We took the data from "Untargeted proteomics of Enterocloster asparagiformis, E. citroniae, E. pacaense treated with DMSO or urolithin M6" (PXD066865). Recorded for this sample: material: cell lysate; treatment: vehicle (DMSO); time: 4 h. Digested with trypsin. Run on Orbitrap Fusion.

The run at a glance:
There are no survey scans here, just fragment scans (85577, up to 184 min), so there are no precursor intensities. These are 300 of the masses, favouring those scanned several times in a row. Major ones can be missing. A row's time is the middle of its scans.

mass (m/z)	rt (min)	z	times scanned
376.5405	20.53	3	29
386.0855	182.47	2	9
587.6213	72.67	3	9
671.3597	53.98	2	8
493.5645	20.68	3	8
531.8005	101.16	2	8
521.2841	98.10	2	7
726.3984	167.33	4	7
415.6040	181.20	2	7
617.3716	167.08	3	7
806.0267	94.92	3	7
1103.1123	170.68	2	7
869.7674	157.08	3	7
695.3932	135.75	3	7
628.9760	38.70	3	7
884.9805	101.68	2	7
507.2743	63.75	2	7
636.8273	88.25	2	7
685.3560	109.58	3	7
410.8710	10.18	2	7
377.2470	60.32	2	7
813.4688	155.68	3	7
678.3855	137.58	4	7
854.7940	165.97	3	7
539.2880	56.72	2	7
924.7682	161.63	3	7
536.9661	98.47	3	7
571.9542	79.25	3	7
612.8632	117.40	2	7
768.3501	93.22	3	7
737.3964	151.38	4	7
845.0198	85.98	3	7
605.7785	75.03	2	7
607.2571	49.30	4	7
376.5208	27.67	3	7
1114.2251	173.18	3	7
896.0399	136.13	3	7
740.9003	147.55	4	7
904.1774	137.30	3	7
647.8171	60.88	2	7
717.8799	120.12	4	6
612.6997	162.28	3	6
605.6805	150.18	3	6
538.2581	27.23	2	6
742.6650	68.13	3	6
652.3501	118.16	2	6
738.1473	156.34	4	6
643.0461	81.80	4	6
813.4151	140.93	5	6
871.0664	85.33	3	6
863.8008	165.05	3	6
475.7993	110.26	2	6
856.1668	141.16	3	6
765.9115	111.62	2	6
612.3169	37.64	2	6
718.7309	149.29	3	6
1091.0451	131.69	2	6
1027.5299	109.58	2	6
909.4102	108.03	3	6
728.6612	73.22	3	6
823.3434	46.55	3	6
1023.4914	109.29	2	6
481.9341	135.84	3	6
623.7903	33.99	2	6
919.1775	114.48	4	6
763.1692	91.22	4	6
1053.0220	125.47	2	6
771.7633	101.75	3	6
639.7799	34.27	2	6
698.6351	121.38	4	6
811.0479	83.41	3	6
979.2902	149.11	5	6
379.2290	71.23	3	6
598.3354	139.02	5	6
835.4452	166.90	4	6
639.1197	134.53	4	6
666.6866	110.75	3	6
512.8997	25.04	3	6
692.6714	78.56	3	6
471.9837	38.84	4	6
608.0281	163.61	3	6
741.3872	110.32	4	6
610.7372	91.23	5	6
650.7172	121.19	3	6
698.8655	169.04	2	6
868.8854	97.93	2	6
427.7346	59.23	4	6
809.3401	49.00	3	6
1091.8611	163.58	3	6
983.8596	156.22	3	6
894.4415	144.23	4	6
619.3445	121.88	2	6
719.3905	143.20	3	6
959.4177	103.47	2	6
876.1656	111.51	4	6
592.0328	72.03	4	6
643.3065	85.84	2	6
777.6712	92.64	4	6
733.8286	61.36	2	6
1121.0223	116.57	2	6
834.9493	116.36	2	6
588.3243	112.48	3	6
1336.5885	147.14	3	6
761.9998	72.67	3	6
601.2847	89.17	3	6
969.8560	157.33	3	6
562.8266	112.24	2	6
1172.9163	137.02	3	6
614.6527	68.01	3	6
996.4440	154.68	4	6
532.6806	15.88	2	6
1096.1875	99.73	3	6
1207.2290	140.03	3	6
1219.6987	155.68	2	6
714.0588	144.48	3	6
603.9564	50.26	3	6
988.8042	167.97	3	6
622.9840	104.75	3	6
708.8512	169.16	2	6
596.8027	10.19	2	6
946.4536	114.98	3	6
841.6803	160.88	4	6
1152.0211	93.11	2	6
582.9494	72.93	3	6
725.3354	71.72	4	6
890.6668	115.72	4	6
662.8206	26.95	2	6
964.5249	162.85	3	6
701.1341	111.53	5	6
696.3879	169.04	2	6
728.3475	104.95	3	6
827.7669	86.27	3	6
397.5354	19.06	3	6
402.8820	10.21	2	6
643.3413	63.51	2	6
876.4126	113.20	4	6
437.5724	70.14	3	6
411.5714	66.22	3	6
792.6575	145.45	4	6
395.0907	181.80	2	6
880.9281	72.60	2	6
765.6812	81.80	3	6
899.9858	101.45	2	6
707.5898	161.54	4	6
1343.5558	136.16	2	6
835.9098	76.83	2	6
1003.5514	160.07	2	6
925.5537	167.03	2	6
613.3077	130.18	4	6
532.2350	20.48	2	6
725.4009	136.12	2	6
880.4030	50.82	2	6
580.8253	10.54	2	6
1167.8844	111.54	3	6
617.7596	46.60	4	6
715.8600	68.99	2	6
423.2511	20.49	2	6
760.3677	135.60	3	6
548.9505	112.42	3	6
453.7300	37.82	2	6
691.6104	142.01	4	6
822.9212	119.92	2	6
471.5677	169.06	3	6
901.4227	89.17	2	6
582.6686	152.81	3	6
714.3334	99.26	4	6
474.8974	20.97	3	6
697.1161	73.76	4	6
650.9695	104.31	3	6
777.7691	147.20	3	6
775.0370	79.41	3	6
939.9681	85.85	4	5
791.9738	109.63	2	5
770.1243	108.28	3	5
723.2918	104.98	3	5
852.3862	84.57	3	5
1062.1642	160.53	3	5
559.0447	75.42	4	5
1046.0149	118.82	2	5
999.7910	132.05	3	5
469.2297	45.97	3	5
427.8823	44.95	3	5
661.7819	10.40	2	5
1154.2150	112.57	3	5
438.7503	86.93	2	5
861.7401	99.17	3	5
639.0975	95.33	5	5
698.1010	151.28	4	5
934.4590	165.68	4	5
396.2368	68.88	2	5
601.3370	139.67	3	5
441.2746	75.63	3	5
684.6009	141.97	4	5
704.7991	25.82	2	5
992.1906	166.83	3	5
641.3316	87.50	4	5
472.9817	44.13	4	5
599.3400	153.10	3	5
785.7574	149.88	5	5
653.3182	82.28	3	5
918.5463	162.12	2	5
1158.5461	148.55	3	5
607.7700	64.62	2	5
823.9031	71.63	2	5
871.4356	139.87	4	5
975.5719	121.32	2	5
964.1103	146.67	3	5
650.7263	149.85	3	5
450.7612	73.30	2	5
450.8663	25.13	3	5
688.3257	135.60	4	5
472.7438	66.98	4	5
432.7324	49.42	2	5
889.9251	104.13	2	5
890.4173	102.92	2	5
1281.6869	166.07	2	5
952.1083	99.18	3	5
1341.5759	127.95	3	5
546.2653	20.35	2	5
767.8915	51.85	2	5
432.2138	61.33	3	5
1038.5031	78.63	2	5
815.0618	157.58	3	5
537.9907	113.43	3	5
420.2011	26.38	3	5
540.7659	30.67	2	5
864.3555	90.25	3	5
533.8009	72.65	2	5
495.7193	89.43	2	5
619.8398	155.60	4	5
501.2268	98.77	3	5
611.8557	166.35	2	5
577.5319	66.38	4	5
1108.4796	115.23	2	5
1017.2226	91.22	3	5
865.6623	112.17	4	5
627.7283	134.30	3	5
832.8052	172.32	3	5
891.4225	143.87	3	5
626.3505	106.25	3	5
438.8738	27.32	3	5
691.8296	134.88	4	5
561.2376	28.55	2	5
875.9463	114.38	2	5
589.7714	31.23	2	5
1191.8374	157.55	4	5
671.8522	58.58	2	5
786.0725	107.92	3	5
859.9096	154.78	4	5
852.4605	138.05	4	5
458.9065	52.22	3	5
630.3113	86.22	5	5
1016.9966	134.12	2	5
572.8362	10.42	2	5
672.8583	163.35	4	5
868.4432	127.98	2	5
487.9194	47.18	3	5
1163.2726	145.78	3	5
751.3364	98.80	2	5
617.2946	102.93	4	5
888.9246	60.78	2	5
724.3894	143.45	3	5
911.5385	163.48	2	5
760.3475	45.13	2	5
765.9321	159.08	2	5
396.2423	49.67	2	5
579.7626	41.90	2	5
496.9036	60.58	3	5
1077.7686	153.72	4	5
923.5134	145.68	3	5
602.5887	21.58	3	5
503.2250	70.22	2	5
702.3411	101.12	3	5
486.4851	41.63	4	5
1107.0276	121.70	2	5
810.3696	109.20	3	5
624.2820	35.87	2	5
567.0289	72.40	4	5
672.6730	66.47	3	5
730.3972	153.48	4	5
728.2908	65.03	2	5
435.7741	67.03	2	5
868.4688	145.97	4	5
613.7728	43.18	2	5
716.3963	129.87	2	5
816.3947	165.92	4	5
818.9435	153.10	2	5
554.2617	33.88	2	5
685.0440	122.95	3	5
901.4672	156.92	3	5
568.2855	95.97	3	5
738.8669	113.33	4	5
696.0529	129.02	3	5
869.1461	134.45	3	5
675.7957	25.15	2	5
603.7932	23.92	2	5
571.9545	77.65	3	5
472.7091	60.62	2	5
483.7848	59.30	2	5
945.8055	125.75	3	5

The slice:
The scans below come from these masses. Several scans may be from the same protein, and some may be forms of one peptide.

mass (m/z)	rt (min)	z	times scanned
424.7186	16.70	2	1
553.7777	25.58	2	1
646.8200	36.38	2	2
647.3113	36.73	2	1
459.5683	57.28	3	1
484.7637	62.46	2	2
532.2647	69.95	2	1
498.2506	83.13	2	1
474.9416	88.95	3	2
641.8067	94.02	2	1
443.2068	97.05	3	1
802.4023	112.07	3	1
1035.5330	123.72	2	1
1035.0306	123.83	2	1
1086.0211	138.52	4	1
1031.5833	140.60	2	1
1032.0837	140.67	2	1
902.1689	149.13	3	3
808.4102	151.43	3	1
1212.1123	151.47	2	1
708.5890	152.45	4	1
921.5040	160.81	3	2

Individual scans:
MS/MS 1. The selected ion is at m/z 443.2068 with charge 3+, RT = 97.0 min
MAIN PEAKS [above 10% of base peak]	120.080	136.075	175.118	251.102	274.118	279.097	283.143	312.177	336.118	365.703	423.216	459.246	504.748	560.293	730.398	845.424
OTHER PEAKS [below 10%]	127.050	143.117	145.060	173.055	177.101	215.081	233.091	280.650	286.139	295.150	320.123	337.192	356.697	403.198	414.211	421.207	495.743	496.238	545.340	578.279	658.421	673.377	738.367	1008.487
ID: DGFYDGLTFHR
Confidence in the match: 0.99
Not ruled out: -
From: Peptidyl-prolyl cis-trans isomerase (ABID13_003835, A0A3E2VQ54, Enterocloster citroniae)
Matched peaks: 120.080 -> immonium F, 560.293 -> y4, 136.075 -> immonium Y, 730.398 -> y6, 845.424 -> y7, 459.246 -> y3, 423.216 -> y7^2, 504.748 -> y8^2, 365.703 -> y6^2, 175.118 -> y1, 312.177 -> y2, 336.118 -> int(YDG), 279.097 -> int(YD), 251.102 -> int(YD-CO), 145.060 -> a2, 173.055 -> b2, 280.650 -> y4^2, 673.377 -> y5, 495.743 -> y8-H2O^2, 414.211 -> y7-H2O^2, 356.697 -> y6-H2O^2, 1008.487 -> y8, 320.123 -> b3, 496.238 -> y8-NH3^2, 286.139 -> int(DGL), 578.279 -> y9^2, 337.192 -> y5^2, 295.150 -> y2-NH3

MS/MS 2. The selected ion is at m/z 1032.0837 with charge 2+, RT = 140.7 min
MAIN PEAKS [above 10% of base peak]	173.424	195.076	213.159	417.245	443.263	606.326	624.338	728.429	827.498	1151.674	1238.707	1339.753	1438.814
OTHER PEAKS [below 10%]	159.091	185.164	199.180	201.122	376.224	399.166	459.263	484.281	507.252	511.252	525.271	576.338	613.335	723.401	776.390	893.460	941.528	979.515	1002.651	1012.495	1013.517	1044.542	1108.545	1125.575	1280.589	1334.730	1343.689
ID: LVFTYVTSPLNVPTIIER isolated at M+1
Confidence in the match: 0.99
Not ruled out: -
From: Solute-binding protein family 3/N-terminal domain-containing protein (CLOSTASPAR_01915, C0CY39, [Clostridium] asparagiforme)
Matched peaks: 1151.674 -> y10, 1339.753 -> y12, 728.429 -> y6, 1238.707 -> y11, 1438.814 -> y13, 606.326 -> b5-H2O, 213.159 -> b2, 417.245 -> y3, 827.498 -> y7, 443.263 -> b4-H2O, 624.338 -> b5, 185.164 -> a2, 1334.730 -> b12, 941.528 -> y8, 576.338 -> y10^2, 723.401 -> b6, 201.122 -> int(VT), 511.252 -> int(VFTY)

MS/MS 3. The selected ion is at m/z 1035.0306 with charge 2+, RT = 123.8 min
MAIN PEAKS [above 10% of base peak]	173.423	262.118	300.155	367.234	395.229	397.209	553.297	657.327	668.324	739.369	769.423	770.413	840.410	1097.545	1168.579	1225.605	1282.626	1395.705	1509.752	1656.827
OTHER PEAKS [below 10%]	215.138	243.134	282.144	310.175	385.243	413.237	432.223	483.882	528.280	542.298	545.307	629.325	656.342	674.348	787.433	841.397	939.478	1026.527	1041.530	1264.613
ID: EIGIFNIGGAGTVTADGVSYK
Confidence in the match: 0.99
Not ruled out: -
From: 4-deoxy-L-threo-5-hexosulose-uronate ketol-isomerase (kduI, C0D565, [Clostridium] asparagiforme)
Matched peaks: 1282.626 -> y14, 1097.545 -> y11, 553.297 -> y5, 840.410 -> y8, 1225.605 -> y13, 1509.752 -> y16, 1395.705 -> y15, 395.229 -> b4-H2O, 300.155 -> b3, 657.327 -> b6-NH3, 397.209 -> y3, 769.423 -> b7-H2O, 1656.827 -> y17, 770.413 -> b7-NH3, 262.118 -> int(FN), 1168.579 -> y12, 739.369 -> y7, 668.324 -> y6, 674.348 -> b6, 215.138 -> a2, 787.433 -> b7, 385.243 -> a4, 413.237 -> b4, 282.144 -> b3-H2O, 939.478 -> y9, 542.298 -> b5-H2O, 656.342 -> b6-H2O, 310.175 -> y2, 1264.613 -> y14-H2O, 243.134 -> b2, 432.223 -> int(GIFN)

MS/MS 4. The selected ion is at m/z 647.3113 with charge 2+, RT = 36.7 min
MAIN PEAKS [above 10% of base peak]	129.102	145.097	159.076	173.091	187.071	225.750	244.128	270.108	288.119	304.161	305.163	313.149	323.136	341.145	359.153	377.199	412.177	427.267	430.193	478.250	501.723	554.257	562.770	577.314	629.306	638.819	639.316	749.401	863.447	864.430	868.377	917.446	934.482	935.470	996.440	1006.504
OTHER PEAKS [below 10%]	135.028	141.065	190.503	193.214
ID: GETAAN(deam)TAVTTEK
Confidence in the match: 0.99
Not ruled out: -
From: Preprotein translocase, SecE subunit (secE, C0DBR1, [Clostridium] asparagiforme)
Matched peaks: 935.470 -> y9, 864.430 -> y8, 129.102 -> y1-H2O, 478.250 -> y4, 288.119 -> b3, 270.108 -> b3-H2O, 1006.504 -> y10, 341.145 -> b4-H2O, 187.071 -> b2, 749.401 -> y7, 173.091 -> int(TA), 577.314 -> y5, 159.076 -> a2, 145.097 -> int(TA-CO), 412.177 -> b5-H2O, 917.446 -> y9-H2O, 359.153 -> b4, 244.128 -> int(TAA), 377.199 -> y3, 430.193 -> b5

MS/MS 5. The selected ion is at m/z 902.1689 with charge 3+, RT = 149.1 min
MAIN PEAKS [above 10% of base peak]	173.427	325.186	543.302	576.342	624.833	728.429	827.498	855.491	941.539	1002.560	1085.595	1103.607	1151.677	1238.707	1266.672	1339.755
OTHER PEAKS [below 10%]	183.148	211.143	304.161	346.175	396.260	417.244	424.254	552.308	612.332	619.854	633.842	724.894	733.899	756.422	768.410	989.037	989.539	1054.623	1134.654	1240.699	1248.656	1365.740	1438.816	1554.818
ID: AASGLDKLVFTYVTSPLNVPTIIER
Confidence in the match: 0.99
Not ruled out: -
From: Solute-binding protein family 3/N-terminal domain-containing protein (CLOSTASPAR_01915, C0CY39, [Clostridium] asparagiforme)
Matched peaks: 1151.677 -> y10, 728.429 -> y6, 1339.755 -> y12, 1238.707 -> y11, 941.539 -> y8, 576.342 -> y10^2, 855.491 -> b9, 1103.607 -> b11, 624.833 -> b12-H2O^2, 827.498 -> y7, 1266.672 -> b12, 1002.560 -> b10, 543.302 -> b11-H2O^2, 325.186 -> int(PLN), 1085.595 -> b11-H2O, 1054.623 -> y9, 619.854 -> y11^2, 424.254 -> int(PLNV), 1365.740 -> b13, 989.539 -> b19^2 M+1, 552.308 -> b11^2, 756.422 -> b8, 417.244 -> y3, 768.410 -> b15-H2O^2, 989.037 -> b19^2, 733.899 -> b14^2, 633.842 -> b12^2, 724.894 -> b14-H2O^2, 304.161 -> y2, 1134.654 -> y10-NH3, 183.148 -> int(PL-CO), 1248.656 -> b12-H2O, 211.143 -> int(PL), 1438.816 -> y13

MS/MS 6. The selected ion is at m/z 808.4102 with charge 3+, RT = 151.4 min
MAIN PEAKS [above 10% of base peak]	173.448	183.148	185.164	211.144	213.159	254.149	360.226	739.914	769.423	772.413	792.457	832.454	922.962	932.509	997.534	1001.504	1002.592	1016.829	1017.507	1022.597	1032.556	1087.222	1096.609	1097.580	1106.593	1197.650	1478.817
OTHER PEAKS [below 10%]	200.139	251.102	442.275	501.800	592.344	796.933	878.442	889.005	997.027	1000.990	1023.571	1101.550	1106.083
ID: DYGTIDVALDGDNAPITVANFLK isolated at M+1
Confidence in the match: 0.60
Not ruled out: another sequence or form, probability 0.40
From: Peptidyl-prolyl cis-trans isomerase (ABID13_003835, A0A3E2VQ54, Enterocloster citroniae), if the peptide is right
Matched peaks: 1002.592 -> y9, 792.457 -> y7, 592.344 -> y5, 251.102 -> a2, 501.800 -> y9^2

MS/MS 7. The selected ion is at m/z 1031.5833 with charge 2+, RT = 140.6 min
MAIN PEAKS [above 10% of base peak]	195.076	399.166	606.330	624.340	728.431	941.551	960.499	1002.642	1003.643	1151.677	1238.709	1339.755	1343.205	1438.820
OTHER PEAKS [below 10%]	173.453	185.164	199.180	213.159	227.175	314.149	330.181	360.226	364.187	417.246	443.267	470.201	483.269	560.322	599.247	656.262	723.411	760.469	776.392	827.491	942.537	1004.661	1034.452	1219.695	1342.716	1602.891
Compared with scan 5, the neutral mass is about 642.33 Da lighter. Shared peaks include scan 5's y3, y6, y7, y8, y10, y11, y12 and y13. Moved by the same mass: scan 5's b9 to 213.159 (b2 here), b10 to 360.226 (b3 here), b12 to 624.340 (b5 here), b13 to 723.411 (b6 here).
ID: LVFTYVTSPLNVPTIIER
Confidence in the match: 0.99
Not ruled out: -
From: Solute-binding protein family 3/N-terminal domain-containing protein (CLOSTASPAR_01915, C0CY39, [Clostridium] asparagiforme)
Matched peaks: 1151.677 -> y10, 1339.755 -> y12, 728.431 -> y6, 1238.709 -> y11, 1438.820 -> y13, 606.330 -> b5-H2O, 624.340 -> b5, 941.551 -> y8, 443.267 -> b4-H2O, 185.164 -> a2, 417.246 -> y3, 723.411 -> b6, 227.175 -> int(II), 360.226 -> b3, 213.159 -> b2, 199.180 -> int(II-CO), 364.187 -> int(TYV), 827.491 -> y7

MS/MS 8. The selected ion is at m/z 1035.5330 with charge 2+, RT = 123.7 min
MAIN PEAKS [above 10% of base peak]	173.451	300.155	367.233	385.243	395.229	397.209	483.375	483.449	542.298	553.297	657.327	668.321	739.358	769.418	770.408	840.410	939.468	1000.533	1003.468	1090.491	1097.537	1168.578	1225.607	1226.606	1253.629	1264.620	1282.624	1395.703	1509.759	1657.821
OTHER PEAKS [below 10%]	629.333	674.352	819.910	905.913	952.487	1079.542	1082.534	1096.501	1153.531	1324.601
ID: EIGIFNIGGAGTVTADGVSYK isolated at M+1
Confidence in the match: 0.99
Not ruled out: -
From: 4-deoxy-L-threo-5-hexosulose-uronate ketol-isomerase (kduI, C0D565, [Clostridium] asparagiforme)
Matched peaks: 1282.624 -> y14, 1097.537 -> y11, 553.297 -> y5, 395.229 -> b4-H2O, 300.155 -> b3, 1226.606 -> y13 M+1, 657.327 -> b6-NH3, 1395.703 -> y15, 840.410 -> y8, 1225.607 -> y13, 1509.759 -> y16, 939.468 -> y9, 770.408 -> b7-NH3, 668.321 -> y6, 769.418 -> b7-H2O, 1264.620 -> y14-H2O, 1168.578 -> y12, 542.298 -> b5-H2O, 397.209 -> y3, 739.358 -> y7, 1079.542 -> y11-H2O, 674.352 -> b6, 819.910 -> y17-H2O^2

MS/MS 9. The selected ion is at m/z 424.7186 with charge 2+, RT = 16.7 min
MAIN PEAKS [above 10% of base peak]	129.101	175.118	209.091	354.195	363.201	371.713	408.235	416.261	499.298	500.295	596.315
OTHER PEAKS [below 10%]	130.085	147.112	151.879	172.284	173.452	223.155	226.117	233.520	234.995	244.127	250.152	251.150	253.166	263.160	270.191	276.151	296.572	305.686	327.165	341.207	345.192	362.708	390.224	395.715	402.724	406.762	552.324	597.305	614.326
ID: not identified

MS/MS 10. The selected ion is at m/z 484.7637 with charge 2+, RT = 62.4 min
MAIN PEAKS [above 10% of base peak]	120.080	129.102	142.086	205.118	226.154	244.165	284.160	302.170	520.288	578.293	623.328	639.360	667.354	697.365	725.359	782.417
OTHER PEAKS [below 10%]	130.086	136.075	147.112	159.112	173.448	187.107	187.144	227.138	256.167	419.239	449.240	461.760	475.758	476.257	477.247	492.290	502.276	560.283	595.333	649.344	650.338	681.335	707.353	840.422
ID: none found

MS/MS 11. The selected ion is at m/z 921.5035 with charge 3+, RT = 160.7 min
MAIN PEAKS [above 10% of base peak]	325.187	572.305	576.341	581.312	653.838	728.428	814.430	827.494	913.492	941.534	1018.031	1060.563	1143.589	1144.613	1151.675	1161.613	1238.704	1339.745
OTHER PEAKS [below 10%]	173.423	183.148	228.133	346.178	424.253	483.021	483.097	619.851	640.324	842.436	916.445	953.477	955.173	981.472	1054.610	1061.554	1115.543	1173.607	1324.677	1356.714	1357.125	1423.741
Against scan 5, the neutral mass is about 58.00 Da heavier. The peaks in common include that scan's y7, y8, y9, y10, y10^2, y11, y11^2 and y12. Shifted by that mass, divided by the ion's charge: scan 5's b8 to 814.430, b9 to 913.492, b10 to 1060.563, b11 to 1161.613, b11^2 to 581.312.
ID: AASGLDK(cm)LVFTYVTSPLNVPTIIER
Confidence in the match: 0.65
Not ruled out: another sequence or form, probability 0.35
From: Solute-binding protein family 3/N-terminal domain-containing protein (CLOSTASPAR_01915, C0CY39, [Clostridium] asparagiforme), if the peptide is right
Matched peaks: 1151.675 -> y10, 728.428 -> y6, 941.534 -> y8, 1238.704 -> y11, 913.492 -> b9, 1339.745 -> y12, 576.341 -> y10^2, 814.430 -> b8, 572.305 -> b11-H2O^2, 653.838 -> b12-H2O^2, 1143.589 -> b11-H2O, 827.494 -> y7, 581.312 -> b11^2, 1161.613 -> b11, 325.187 -> int(PLN), 1060.563 -> b10, 1018.031 -> b19^2, 424.253 -> int(PLNV), 1054.610 -> y9, 1324.677 -> b12, 1423.741 -> b13, 619.851 -> y11^2, 228.133 -> int(LN)

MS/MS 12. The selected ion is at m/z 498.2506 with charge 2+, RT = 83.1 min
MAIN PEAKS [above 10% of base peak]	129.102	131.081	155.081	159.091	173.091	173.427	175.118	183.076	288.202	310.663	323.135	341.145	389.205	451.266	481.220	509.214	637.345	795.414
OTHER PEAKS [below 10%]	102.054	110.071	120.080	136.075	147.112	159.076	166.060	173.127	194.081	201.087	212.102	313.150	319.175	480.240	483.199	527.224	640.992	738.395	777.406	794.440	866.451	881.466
ID: EAGTWYLR
Confidence in the match: 0.99
Not ruled out: -
From: Ribosome maturation factor RimP (rimP, A0A3E2VD19, Enterocloster citroniae)
Matched peaks: 451.266 -> y3, 637.345 -> y4, 795.414 -> y6, 288.202 -> y2, 175.118 -> y1, 159.091 -> immonium W, 173.091 -> a2, 183.076 -> b2-H2O, 341.145 -> b4-H2O, 131.081 -> int(GT-CO), 389.205 -> y6-H2O^2, 310.663 -> y4-NH3^2, 738.395 -> y5, 136.075 -> immonium Y, 159.076 -> int(GT), 201.087 -> b2, 319.175 -> y4^2, 777.406 -> y6-H2O, 102.054 -> a1, 866.451 -> y7, 527.224 -> b5-H2O

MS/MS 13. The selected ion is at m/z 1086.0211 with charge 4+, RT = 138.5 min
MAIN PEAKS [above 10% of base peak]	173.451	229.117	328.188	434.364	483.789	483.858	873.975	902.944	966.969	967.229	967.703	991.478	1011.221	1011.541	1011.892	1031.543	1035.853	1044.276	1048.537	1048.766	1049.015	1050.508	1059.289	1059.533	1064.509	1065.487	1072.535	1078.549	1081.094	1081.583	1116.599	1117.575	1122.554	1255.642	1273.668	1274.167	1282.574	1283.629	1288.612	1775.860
ID: unassigned

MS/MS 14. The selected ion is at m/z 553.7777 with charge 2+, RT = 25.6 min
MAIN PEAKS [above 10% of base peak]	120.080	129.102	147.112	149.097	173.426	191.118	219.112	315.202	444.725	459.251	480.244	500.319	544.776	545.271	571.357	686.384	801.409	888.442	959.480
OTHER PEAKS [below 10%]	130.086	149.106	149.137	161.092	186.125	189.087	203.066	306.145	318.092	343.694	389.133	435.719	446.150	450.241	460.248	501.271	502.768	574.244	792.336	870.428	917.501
ID: FASDDAGKPAK
Confidence in the match: 0.99
Not ruled out: -
From: 4-deoxy-L-threo-5-hexosulose-uronate ketol-isomerase (kduI, C0D565, [Clostridium] asparagiforme)
Matched peaks: 888.442 -> y9, 191.118 -> a2, 120.080 -> immonium F, 219.112 -> b2, 444.725 -> y9^2, 315.202 -> y3, 480.244 -> y10^2, 129.102 -> y1-H2O, 571.357 -> y6, 686.384 -> y7, 801.409 -> y8, 147.112 -> y1, 959.480 -> y10, 500.319 -> y5, 544.776 -> prec-H2O^2, 306.145 -> b3, 435.719 -> y9-H2O^2, 389.133 -> int(ASDD), 130.086 -> y1-NH3, 186.125 -> int(GK), 203.066 -> int(SD), 343.694 -> y7^2, 870.428 -> y9-H2O, 318.092 -> int(SDD)

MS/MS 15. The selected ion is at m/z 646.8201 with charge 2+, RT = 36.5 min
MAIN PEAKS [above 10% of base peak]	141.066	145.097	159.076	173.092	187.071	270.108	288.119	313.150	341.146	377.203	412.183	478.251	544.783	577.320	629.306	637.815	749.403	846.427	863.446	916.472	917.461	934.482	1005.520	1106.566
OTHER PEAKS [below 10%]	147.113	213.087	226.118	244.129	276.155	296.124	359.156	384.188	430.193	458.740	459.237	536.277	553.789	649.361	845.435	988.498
Against scan 4, this peptide measures about 0.98 Da lighter. The peaks in common include that scan's b2, b3, b4, b5, y3, y4, y5 and y7. Moved by the same mass: scan 4's y8 to 863.446, y9 to 934.482, y10 to 1005.520.
ID: GETAANTAVTTEK
Confidence in the match: 0.99
Not ruled out: -
From: Preprotein translocase, SecE subunit (secE, C0DBR1, [Clostridium] asparagiforme)
Matched peaks: 934.482 -> y9, 863.446 -> y8, 1005.520 -> y10, 478.251 -> y4, 187.071 -> b2, 288.119 -> b3, 341.146 -> b4-H2O, 749.403 -> y7, 270.108 -> b3-H2O, 577.320 -> y5, 159.076 -> a2, 173.092 -> int(TA), 1106.566 -> y11, 637.815 -> prec-H2O^2, 917.461 -> y9-NH3, 544.783 -> y11-H2O^2, 377.203 -> y3, 145.097 -> int(TA-CO), 846.427 -> y8-NH3, 412.183 -> b5-H2O, 916.472 -> y9-H2O, 244.129 -> int(TAA), 430.193 -> b5, 845.435 -> y8-H2O, 359.156 -> b4, 276.155 -> y2, 553.789 -> y11^2, 988.498 -> y10-NH3, 459.237 -> y9-NH3^2, 226.118 -> int(TAA-H2O), 458.740 -> y9-H2O^2, 147.113 -> y1

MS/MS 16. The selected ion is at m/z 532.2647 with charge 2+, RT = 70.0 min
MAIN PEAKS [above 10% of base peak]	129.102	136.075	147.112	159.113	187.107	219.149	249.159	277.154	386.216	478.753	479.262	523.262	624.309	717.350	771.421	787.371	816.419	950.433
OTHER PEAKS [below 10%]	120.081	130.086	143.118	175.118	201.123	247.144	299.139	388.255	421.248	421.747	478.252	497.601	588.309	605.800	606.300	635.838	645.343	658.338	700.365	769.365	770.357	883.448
ID: IYYTSNFR
Confidence in the match: 0.99
Not ruled out: -
From: Uncharacterized protein (CLOSTASPAR_00886, C0CV85, [Clostridium] asparagiforme)
Matched peaks: 787.371 -> y6, 249.159 -> a2, 136.075 -> immonium Y, 624.309 -> y5, 277.154 -> b2, 950.433 -> y7, 523.262 -> y4, 175.118 -> y1, 120.081 -> immonium F, 769.365 -> y6-H2O, 606.300 -> y5-H2O

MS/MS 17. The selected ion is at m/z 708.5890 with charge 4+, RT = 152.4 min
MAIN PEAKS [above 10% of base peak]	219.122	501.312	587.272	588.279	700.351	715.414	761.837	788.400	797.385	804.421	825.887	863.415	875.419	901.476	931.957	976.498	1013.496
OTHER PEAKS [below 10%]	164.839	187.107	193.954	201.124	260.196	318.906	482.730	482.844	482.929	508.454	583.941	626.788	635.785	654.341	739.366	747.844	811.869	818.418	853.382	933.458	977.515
ID: unidentified

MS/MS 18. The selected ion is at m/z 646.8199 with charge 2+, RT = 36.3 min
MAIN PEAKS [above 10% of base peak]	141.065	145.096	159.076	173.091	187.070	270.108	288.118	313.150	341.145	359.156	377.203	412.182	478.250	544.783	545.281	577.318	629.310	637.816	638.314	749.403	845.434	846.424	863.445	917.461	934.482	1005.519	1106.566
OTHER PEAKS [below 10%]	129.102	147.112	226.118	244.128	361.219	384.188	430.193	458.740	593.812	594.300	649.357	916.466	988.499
Same precursor as scan 15 and at about the same time. Recurring here: that scan's y3, y4, y5, y7, y8, y9, y10 and y11.
ID: GETAANTAVTTEK
Confidence in the match: 0.99
Not ruled out: -
From: Preprotein translocase, SecE subunit (secE, C0DBR1, [Clostridium] asparagiforme)
Matched peaks: 934.482 -> y9, 863.445 -> y8, 478.250 -> y4, 187.070 -> b2, 749.403 -> y7, 1005.519 -> y10, 288.118 -> b3, 341.145 -> b4-H2O, 270.108 -> b3-H2O, 577.318 -> y5, 173.091 -> int(TA), 159.076 -> a2, 1106.566 -> y11, 917.461 -> y9-NH3, 638.314 -> prec-H2O^2 M+1, 637.816 -> prec-H2O^2, 145.096 -> int(TA-CO), 545.281 -> y11-H2O^2 M+1, 377.203 -> y3, 412.182 -> b5-H2O, 846.424 -> y8-NH3, 544.783 -> y11-H2O^2, 359.156 -> b4, 845.434 -> y8-H2O, 458.740 -> y9-H2O^2, 430.193 -> b5, 244.128 -> int(TAA), 147.112 -> y1, 988.499 -> y10-NH3, 916.466 -> y9-H2O, 129.102 -> y1-H2O, 226.118 -> int(TAA-H2O)

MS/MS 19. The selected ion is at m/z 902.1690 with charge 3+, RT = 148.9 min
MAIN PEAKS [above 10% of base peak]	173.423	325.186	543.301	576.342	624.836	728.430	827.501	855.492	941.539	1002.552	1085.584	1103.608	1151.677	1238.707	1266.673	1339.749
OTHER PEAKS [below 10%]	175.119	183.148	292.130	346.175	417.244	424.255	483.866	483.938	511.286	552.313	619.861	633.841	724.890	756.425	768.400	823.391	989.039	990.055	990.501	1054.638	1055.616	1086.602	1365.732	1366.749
Same precursor as scan 5 and at about the same time. Recurring here: scan 5's y6, y7, y8, y10, y10^2, y11, y11^2 and y12.
ID: AASGLDKLVFTYVTSPLNVPTIIER
Confidence in the match: 0.99
Not ruled out: -
From: Solute-binding protein family 3/N-terminal domain-containing protein (CLOSTASPAR_01915, C0CY39, [Clostridium] asparagiforme)
Matched peaks: 1151.677 -> y10, 728.430 -> y6, 941.539 -> y8, 1339.749 -> y12, 1238.707 -> y11, 576.342 -> y10^2, 1103.608 -> b11, 624.836 -> b12-H2O^2, 325.186 -> int(PLN), 855.492 -> b9, 1002.552 -> b10, 827.501 -> y7, 1266.673 -> b12, 543.301 -> b11-H2O^2, 552.313 -> b11^2, 619.861 -> y11^2, 424.255 -> int(PLNV), 756.425 -> b8, 175.119 -> y1, 1365.732 -> b13, 633.841 -> b12^2, 724.890 -> b14-H2O^2, 768.400 -> b15-H2O^2, 989.039 -> b19^2, 417.244 -> y3

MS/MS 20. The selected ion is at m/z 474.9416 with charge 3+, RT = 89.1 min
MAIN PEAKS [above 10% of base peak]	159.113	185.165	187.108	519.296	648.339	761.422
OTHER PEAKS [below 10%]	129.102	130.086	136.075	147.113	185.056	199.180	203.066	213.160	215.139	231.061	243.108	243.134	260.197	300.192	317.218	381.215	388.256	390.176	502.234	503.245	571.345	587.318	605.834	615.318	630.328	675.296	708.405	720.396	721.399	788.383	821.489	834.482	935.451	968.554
ID: VINQFIHPDVLK
Confidence in the match: 0.90
Not ruled out: -
From: 4-deoxy-L-threo-5-hexosulose-uronate ketol-isomerase (kduI, C0D565, [Clostridium] asparagiforme)
Matched peaks: 185.165 -> a2, 129.102 -> y1-H2O, 571.345 -> y5, 147.113 -> y1, 968.554 -> y8, 708.405 -> y6, 605.834 -> y10^2, 213.160 -> b2, 130.086 -> y1-NH3, 260.197 -> y2, 821.489 -> y7
Probably co-isolated: SVLEMAGIK [z=2] - 187.108 -> b2, 300.192 -> b3, 317.218 -> y3, 388.256 -> y4, 519.296 -> y5, 648.339 -> y6, 761.422 -> y7

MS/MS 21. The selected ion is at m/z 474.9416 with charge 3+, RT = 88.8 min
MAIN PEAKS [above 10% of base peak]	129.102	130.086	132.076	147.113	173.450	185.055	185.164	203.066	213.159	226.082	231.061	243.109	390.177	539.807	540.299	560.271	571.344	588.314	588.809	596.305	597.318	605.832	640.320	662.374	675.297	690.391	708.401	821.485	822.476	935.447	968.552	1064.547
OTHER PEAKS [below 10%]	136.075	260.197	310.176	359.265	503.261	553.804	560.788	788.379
Same precursor as scan 20 and at about the same time. Shared peaks include scan 20's b2, y1, y2, y5, y6, y7, y8 and y10^2.
ID: VINQFIHPDVLK
Confidence in the match: 0.99
Not ruled out: -
From: 4-deoxy-L-threo-5-hexosulose-uronate ketol-isomerase (kduI, C0D565, [Clostridium] asparagiforme)
Matched peaks: 185.164 -> a2, 571.344 -> y5, 605.832 -> y10^2, 968.552 -> y8, 708.401 -> y6, 243.109 -> int(NQ), 821.485 -> y7, 129.102 -> y1-H2O, 390.177 -> int(NQF), 147.113 -> y1, 213.159 -> b2, 662.374 -> y11^2, 597.318 -> y10-NH3^2, 540.299 -> y9-NH3^2, 130.086 -> y1-NH3, 690.391 -> y6-H2O, 1064.547 -> b9, 539.807 -> y9-H2O^2, 359.265 -> y3, 260.197 -> y2, 310.176 -> b3-NH3, 503.261 -> int(INQF)
Probably co-isolated: DDAGKFLDSYYK [z=3] - 231.061 -> b2, 560.271 -> y4, 675.297 -> y5, 788.379 -> y6, 935.447 -> y7

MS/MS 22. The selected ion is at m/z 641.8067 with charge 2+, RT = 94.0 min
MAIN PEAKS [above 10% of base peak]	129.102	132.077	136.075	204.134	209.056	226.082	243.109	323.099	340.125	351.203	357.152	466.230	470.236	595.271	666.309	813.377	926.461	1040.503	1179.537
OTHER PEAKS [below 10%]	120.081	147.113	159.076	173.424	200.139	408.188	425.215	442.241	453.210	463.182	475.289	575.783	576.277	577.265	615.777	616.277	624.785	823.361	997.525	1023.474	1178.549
ID: NQNIFAEDFGK
Confidence in the match: 0.99
Not ruled out: -
From: Solute-binding protein family 3/N-terminal domain-containing protein (CLOSTASPAR_01915, C0CY39, [Clostridium] asparagiforme)
Matched peaks: 813.377 -> y7, 243.109 -> b2, 1040.503 -> y9, 666.309 -> y6, 357.152 -> b3, 926.461 -> y8, 226.082 -> b2-NH3, 351.203 -> y3, 466.230 -> y4, 595.271 -> y5, 470.236 -> b4, 340.125 -> b3-NH3, 129.102 -> y1-H2O, 204.134 -> y2, 120.081 -> immonium F, 453.210 -> b4-NH3, 1023.474 -> y9-NH3, 463.182 -> int(FAED), 442.241 -> a4, 575.783 -> y10-H2O^2, 576.277 -> y10-NH3^2, 147.113 -> y1, 577.265 -> y5-H2O

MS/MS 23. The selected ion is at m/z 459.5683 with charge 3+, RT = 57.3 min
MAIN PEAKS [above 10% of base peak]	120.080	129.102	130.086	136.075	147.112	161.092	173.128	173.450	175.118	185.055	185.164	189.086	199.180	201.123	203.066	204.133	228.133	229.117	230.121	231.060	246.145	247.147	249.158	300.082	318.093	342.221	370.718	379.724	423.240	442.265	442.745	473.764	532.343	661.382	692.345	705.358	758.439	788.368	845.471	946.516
ID: DDSLTSPESLKGK
Confidence in the match: 0.99
Not ruled out: -
From: Solute-binding protein family 3/N-terminal domain-containing protein (CLOSTASPAR_01915, C0CY39, [Clostridium] asparagiforme)
Matched peaks: 379.724 -> y7^2, 758.439 -> y7, 129.102 -> y1-H2O, 173.128 -> int(SL-CO), 231.060 -> b2, 203.066 -> a2, 946.516 -> y9, 423.240 -> y8^2, 300.082 -> b3-H2O, 130.086 -> y1-NH3, 845.471 -> y8, 532.343 -> y5, 201.123 -> int(SL), 473.764 -> y9^2, 661.382 -> y6, 147.112 -> y1, 318.093 -> b3, 161.092 -> int(TS-CO), 189.086 -> int(TS), 370.718 -> y7-H2O^2, 204.133 -> y2

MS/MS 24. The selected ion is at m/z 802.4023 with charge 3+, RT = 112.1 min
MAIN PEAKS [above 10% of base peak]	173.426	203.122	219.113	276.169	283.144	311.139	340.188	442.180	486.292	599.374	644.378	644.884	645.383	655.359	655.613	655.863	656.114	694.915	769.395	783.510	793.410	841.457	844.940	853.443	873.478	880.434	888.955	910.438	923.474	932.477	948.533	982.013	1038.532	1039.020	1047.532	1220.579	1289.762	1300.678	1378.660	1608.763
ID: FYMVSAPAHTSYTTTFIPIEK isolated at M+1
Confidence in the match: 0.90
Not ruled out: -
From: 4-deoxy-L-threo-5-hexosulose-uronate ketol-isomerase (kduI, C0D565, [Clostridium] asparagiforme)
Matched peaks: 486.292 -> y4, 283.144 -> a2, 311.139 -> b2, 853.443 -> y15^2, 932.477 -> y17^2, 1047.532 -> y19^2, 982.013 -> y18^2, 442.180 -> b3, 888.955 -> y16^2, 599.374 -> y5, 948.533 -> y8, 1039.020 -> y19-NH3^2, 1038.532 -> y19-H2O^2, 923.474 -> y17-H2O^2, 769.395 -> y13^2, 340.188 -> int(PIE)

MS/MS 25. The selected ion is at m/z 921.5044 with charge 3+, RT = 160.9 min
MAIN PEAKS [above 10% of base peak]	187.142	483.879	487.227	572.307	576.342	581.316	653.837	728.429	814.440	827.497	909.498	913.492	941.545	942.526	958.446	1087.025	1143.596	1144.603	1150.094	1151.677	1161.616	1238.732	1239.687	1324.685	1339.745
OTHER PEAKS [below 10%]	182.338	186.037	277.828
ID: AASGLDK(cm)LVFTYVTSPLNVPTIIER
Confidence in the match: 0.35
Not ruled out: another sequence or form, probability 0.65
From: Solute-binding protein family 3/N-terminal domain-containing protein (CLOSTASPAR_01915, C0CY39, [Clostridium] asparagiforme), if the peptide is right
Matched peaks: 1151.677 -> y10, 728.429 -> y6, 576.342 -> y10^2, 913.492 -> b9, 1339.745 -> y12, 1161.616 -> b11, 941.545 -> y8, 1144.603 -> b11-NH3, 1143.596 -> b11-H2O, 1238.732 -> y11, 653.837 -> b12-H2O^2, 827.497 -> y7, 581.316 -> b11^2, 1324.685 -> b12, 572.307 -> b11-H2O^2, 814.440 -> b8

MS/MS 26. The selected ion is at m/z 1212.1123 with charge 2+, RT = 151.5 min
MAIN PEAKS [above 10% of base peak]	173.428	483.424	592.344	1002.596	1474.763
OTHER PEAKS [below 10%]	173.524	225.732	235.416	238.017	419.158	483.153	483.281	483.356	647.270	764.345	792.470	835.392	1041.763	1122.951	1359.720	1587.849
ID: DYGTIDVALDGDNAPITVANFLK isolated at M+1
Confidence in the match: 0.90
Not ruled out: -
From: Peptidyl-prolyl cis-trans isomerase (ABID13_003835, A0A3E2VQ54, Enterocloster citroniae)
Matched peaks: 592.344 -> y5, 1002.596 -> y9, 1474.763 -> y14, 835.392 -> b8, 1587.849 -> y15, 792.470 -> y7, 419.158 -> b4-H2O, 647.270 -> b6-H2O, 764.345 -> b7, 1359.720 -> y13

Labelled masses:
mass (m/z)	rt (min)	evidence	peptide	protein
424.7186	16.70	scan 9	unlabelled	-
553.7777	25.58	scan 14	FASDDAGKPAK	kduI
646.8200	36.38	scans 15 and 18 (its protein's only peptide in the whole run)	GETAANTAVTTEK	secE (rests on one peptide)
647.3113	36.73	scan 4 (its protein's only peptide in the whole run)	GETAAN(deam)TAVTTEK	secE (rests on one peptide)
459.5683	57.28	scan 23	DDSLTSPESLKGK	Solute-binding protein family 3/N-terminal domain-containing protein (C0CY39)
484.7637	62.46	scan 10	unlabelled	-
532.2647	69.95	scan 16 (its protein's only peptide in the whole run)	IYYTSNFR	Uncharacterized protein (C0CV85) (rests on one peptide)
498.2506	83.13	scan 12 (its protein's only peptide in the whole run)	EAGTWYLR	rimP (rests on one peptide)
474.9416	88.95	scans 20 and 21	VINQFIHPDVLK	kduI
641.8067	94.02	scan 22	NQNIFAEDFGK	Solute-binding protein family 3/N-terminal domain-containing protein (C0CY39)
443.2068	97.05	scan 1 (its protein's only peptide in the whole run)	DGFYDGLTFHR	Peptidyl-prolyl cis-trans isomerase (A0A3E2VQ54) (rests on one peptide)
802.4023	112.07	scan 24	FYMVSAPAHTSYTTTFIPIEK isolated at M+1	kduI
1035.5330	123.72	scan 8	EIGIFNIGGAGTVTADGVSYK isolated at M+1	kduI
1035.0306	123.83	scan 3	EIGIFNIGGAGTVTADGVSYK	kduI
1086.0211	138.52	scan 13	unlabelled	-
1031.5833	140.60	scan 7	LVFTYVTSPLNVPTIIER	Solute-binding protein family 3/N-terminal domain-containing protein (C0CY39)
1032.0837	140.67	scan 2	LVFTYVTSPLNVPTIIER isolated at M+1	Solute-binding protein family 3/N-terminal domain-containing protein (C0CY39)
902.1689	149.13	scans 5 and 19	AASGLDKLVFTYVTSPLNVPTIIER	Solute-binding protein family 3/N-terminal domain-containing protein (C0CY39)
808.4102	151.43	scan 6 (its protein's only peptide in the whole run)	DYGTIDVALDGDNAPITVANFLK isolated at M+1 (uncertain)	Peptidyl-prolyl cis-trans isomerase (A0A3E2VQ54), if the peptide is right (rests on one peptide)
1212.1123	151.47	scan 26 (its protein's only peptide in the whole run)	DYGTIDVALDGDNAPITVANFLK isolated at M+1	Peptidyl-prolyl cis-trans isomerase (A0A3E2VQ54) (rests on one peptide)
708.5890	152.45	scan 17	unlabelled	-
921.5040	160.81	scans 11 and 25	AASGLDK(cm)LVFTYVTSPLNVPTIIER (uncertain)	Solute-binding protein family 3/N-terminal domain-containing protein (C0CY39), if the peptide is right

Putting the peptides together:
- Scans 1 and 26: 2 peptides of Peptidyl-prolyl cis-trans isomerase (ABID13_003835, A0A3E2VQ54, Enterocloster citroniae). These scans cover residues 97-119 and 123-133 of its 250 residues. Scan 6 may belong here too.
- Scans 2, 5, 7, 19, 22 and 23: 4 peptides of Solute-binding protein family 3/N-terminal domain-containing protein (CLOSTASPAR_01915, C0CY39, [Clostridium] asparagiforme). These scans cover residues 85-120 and 185-197 of its 374 residues. Scans 11 and 25 may belong here too.
- Scans 3, 8, 14, 20, 21 and 24: 4 peptides of 4-deoxy-L-threo-5-hexosulose-uronate ketol-isomerase (kduI, C0D565, [Clostridium] asparagiforme). These scans cover residues 79-99, 117-148 and 164-175 of its 280 residues.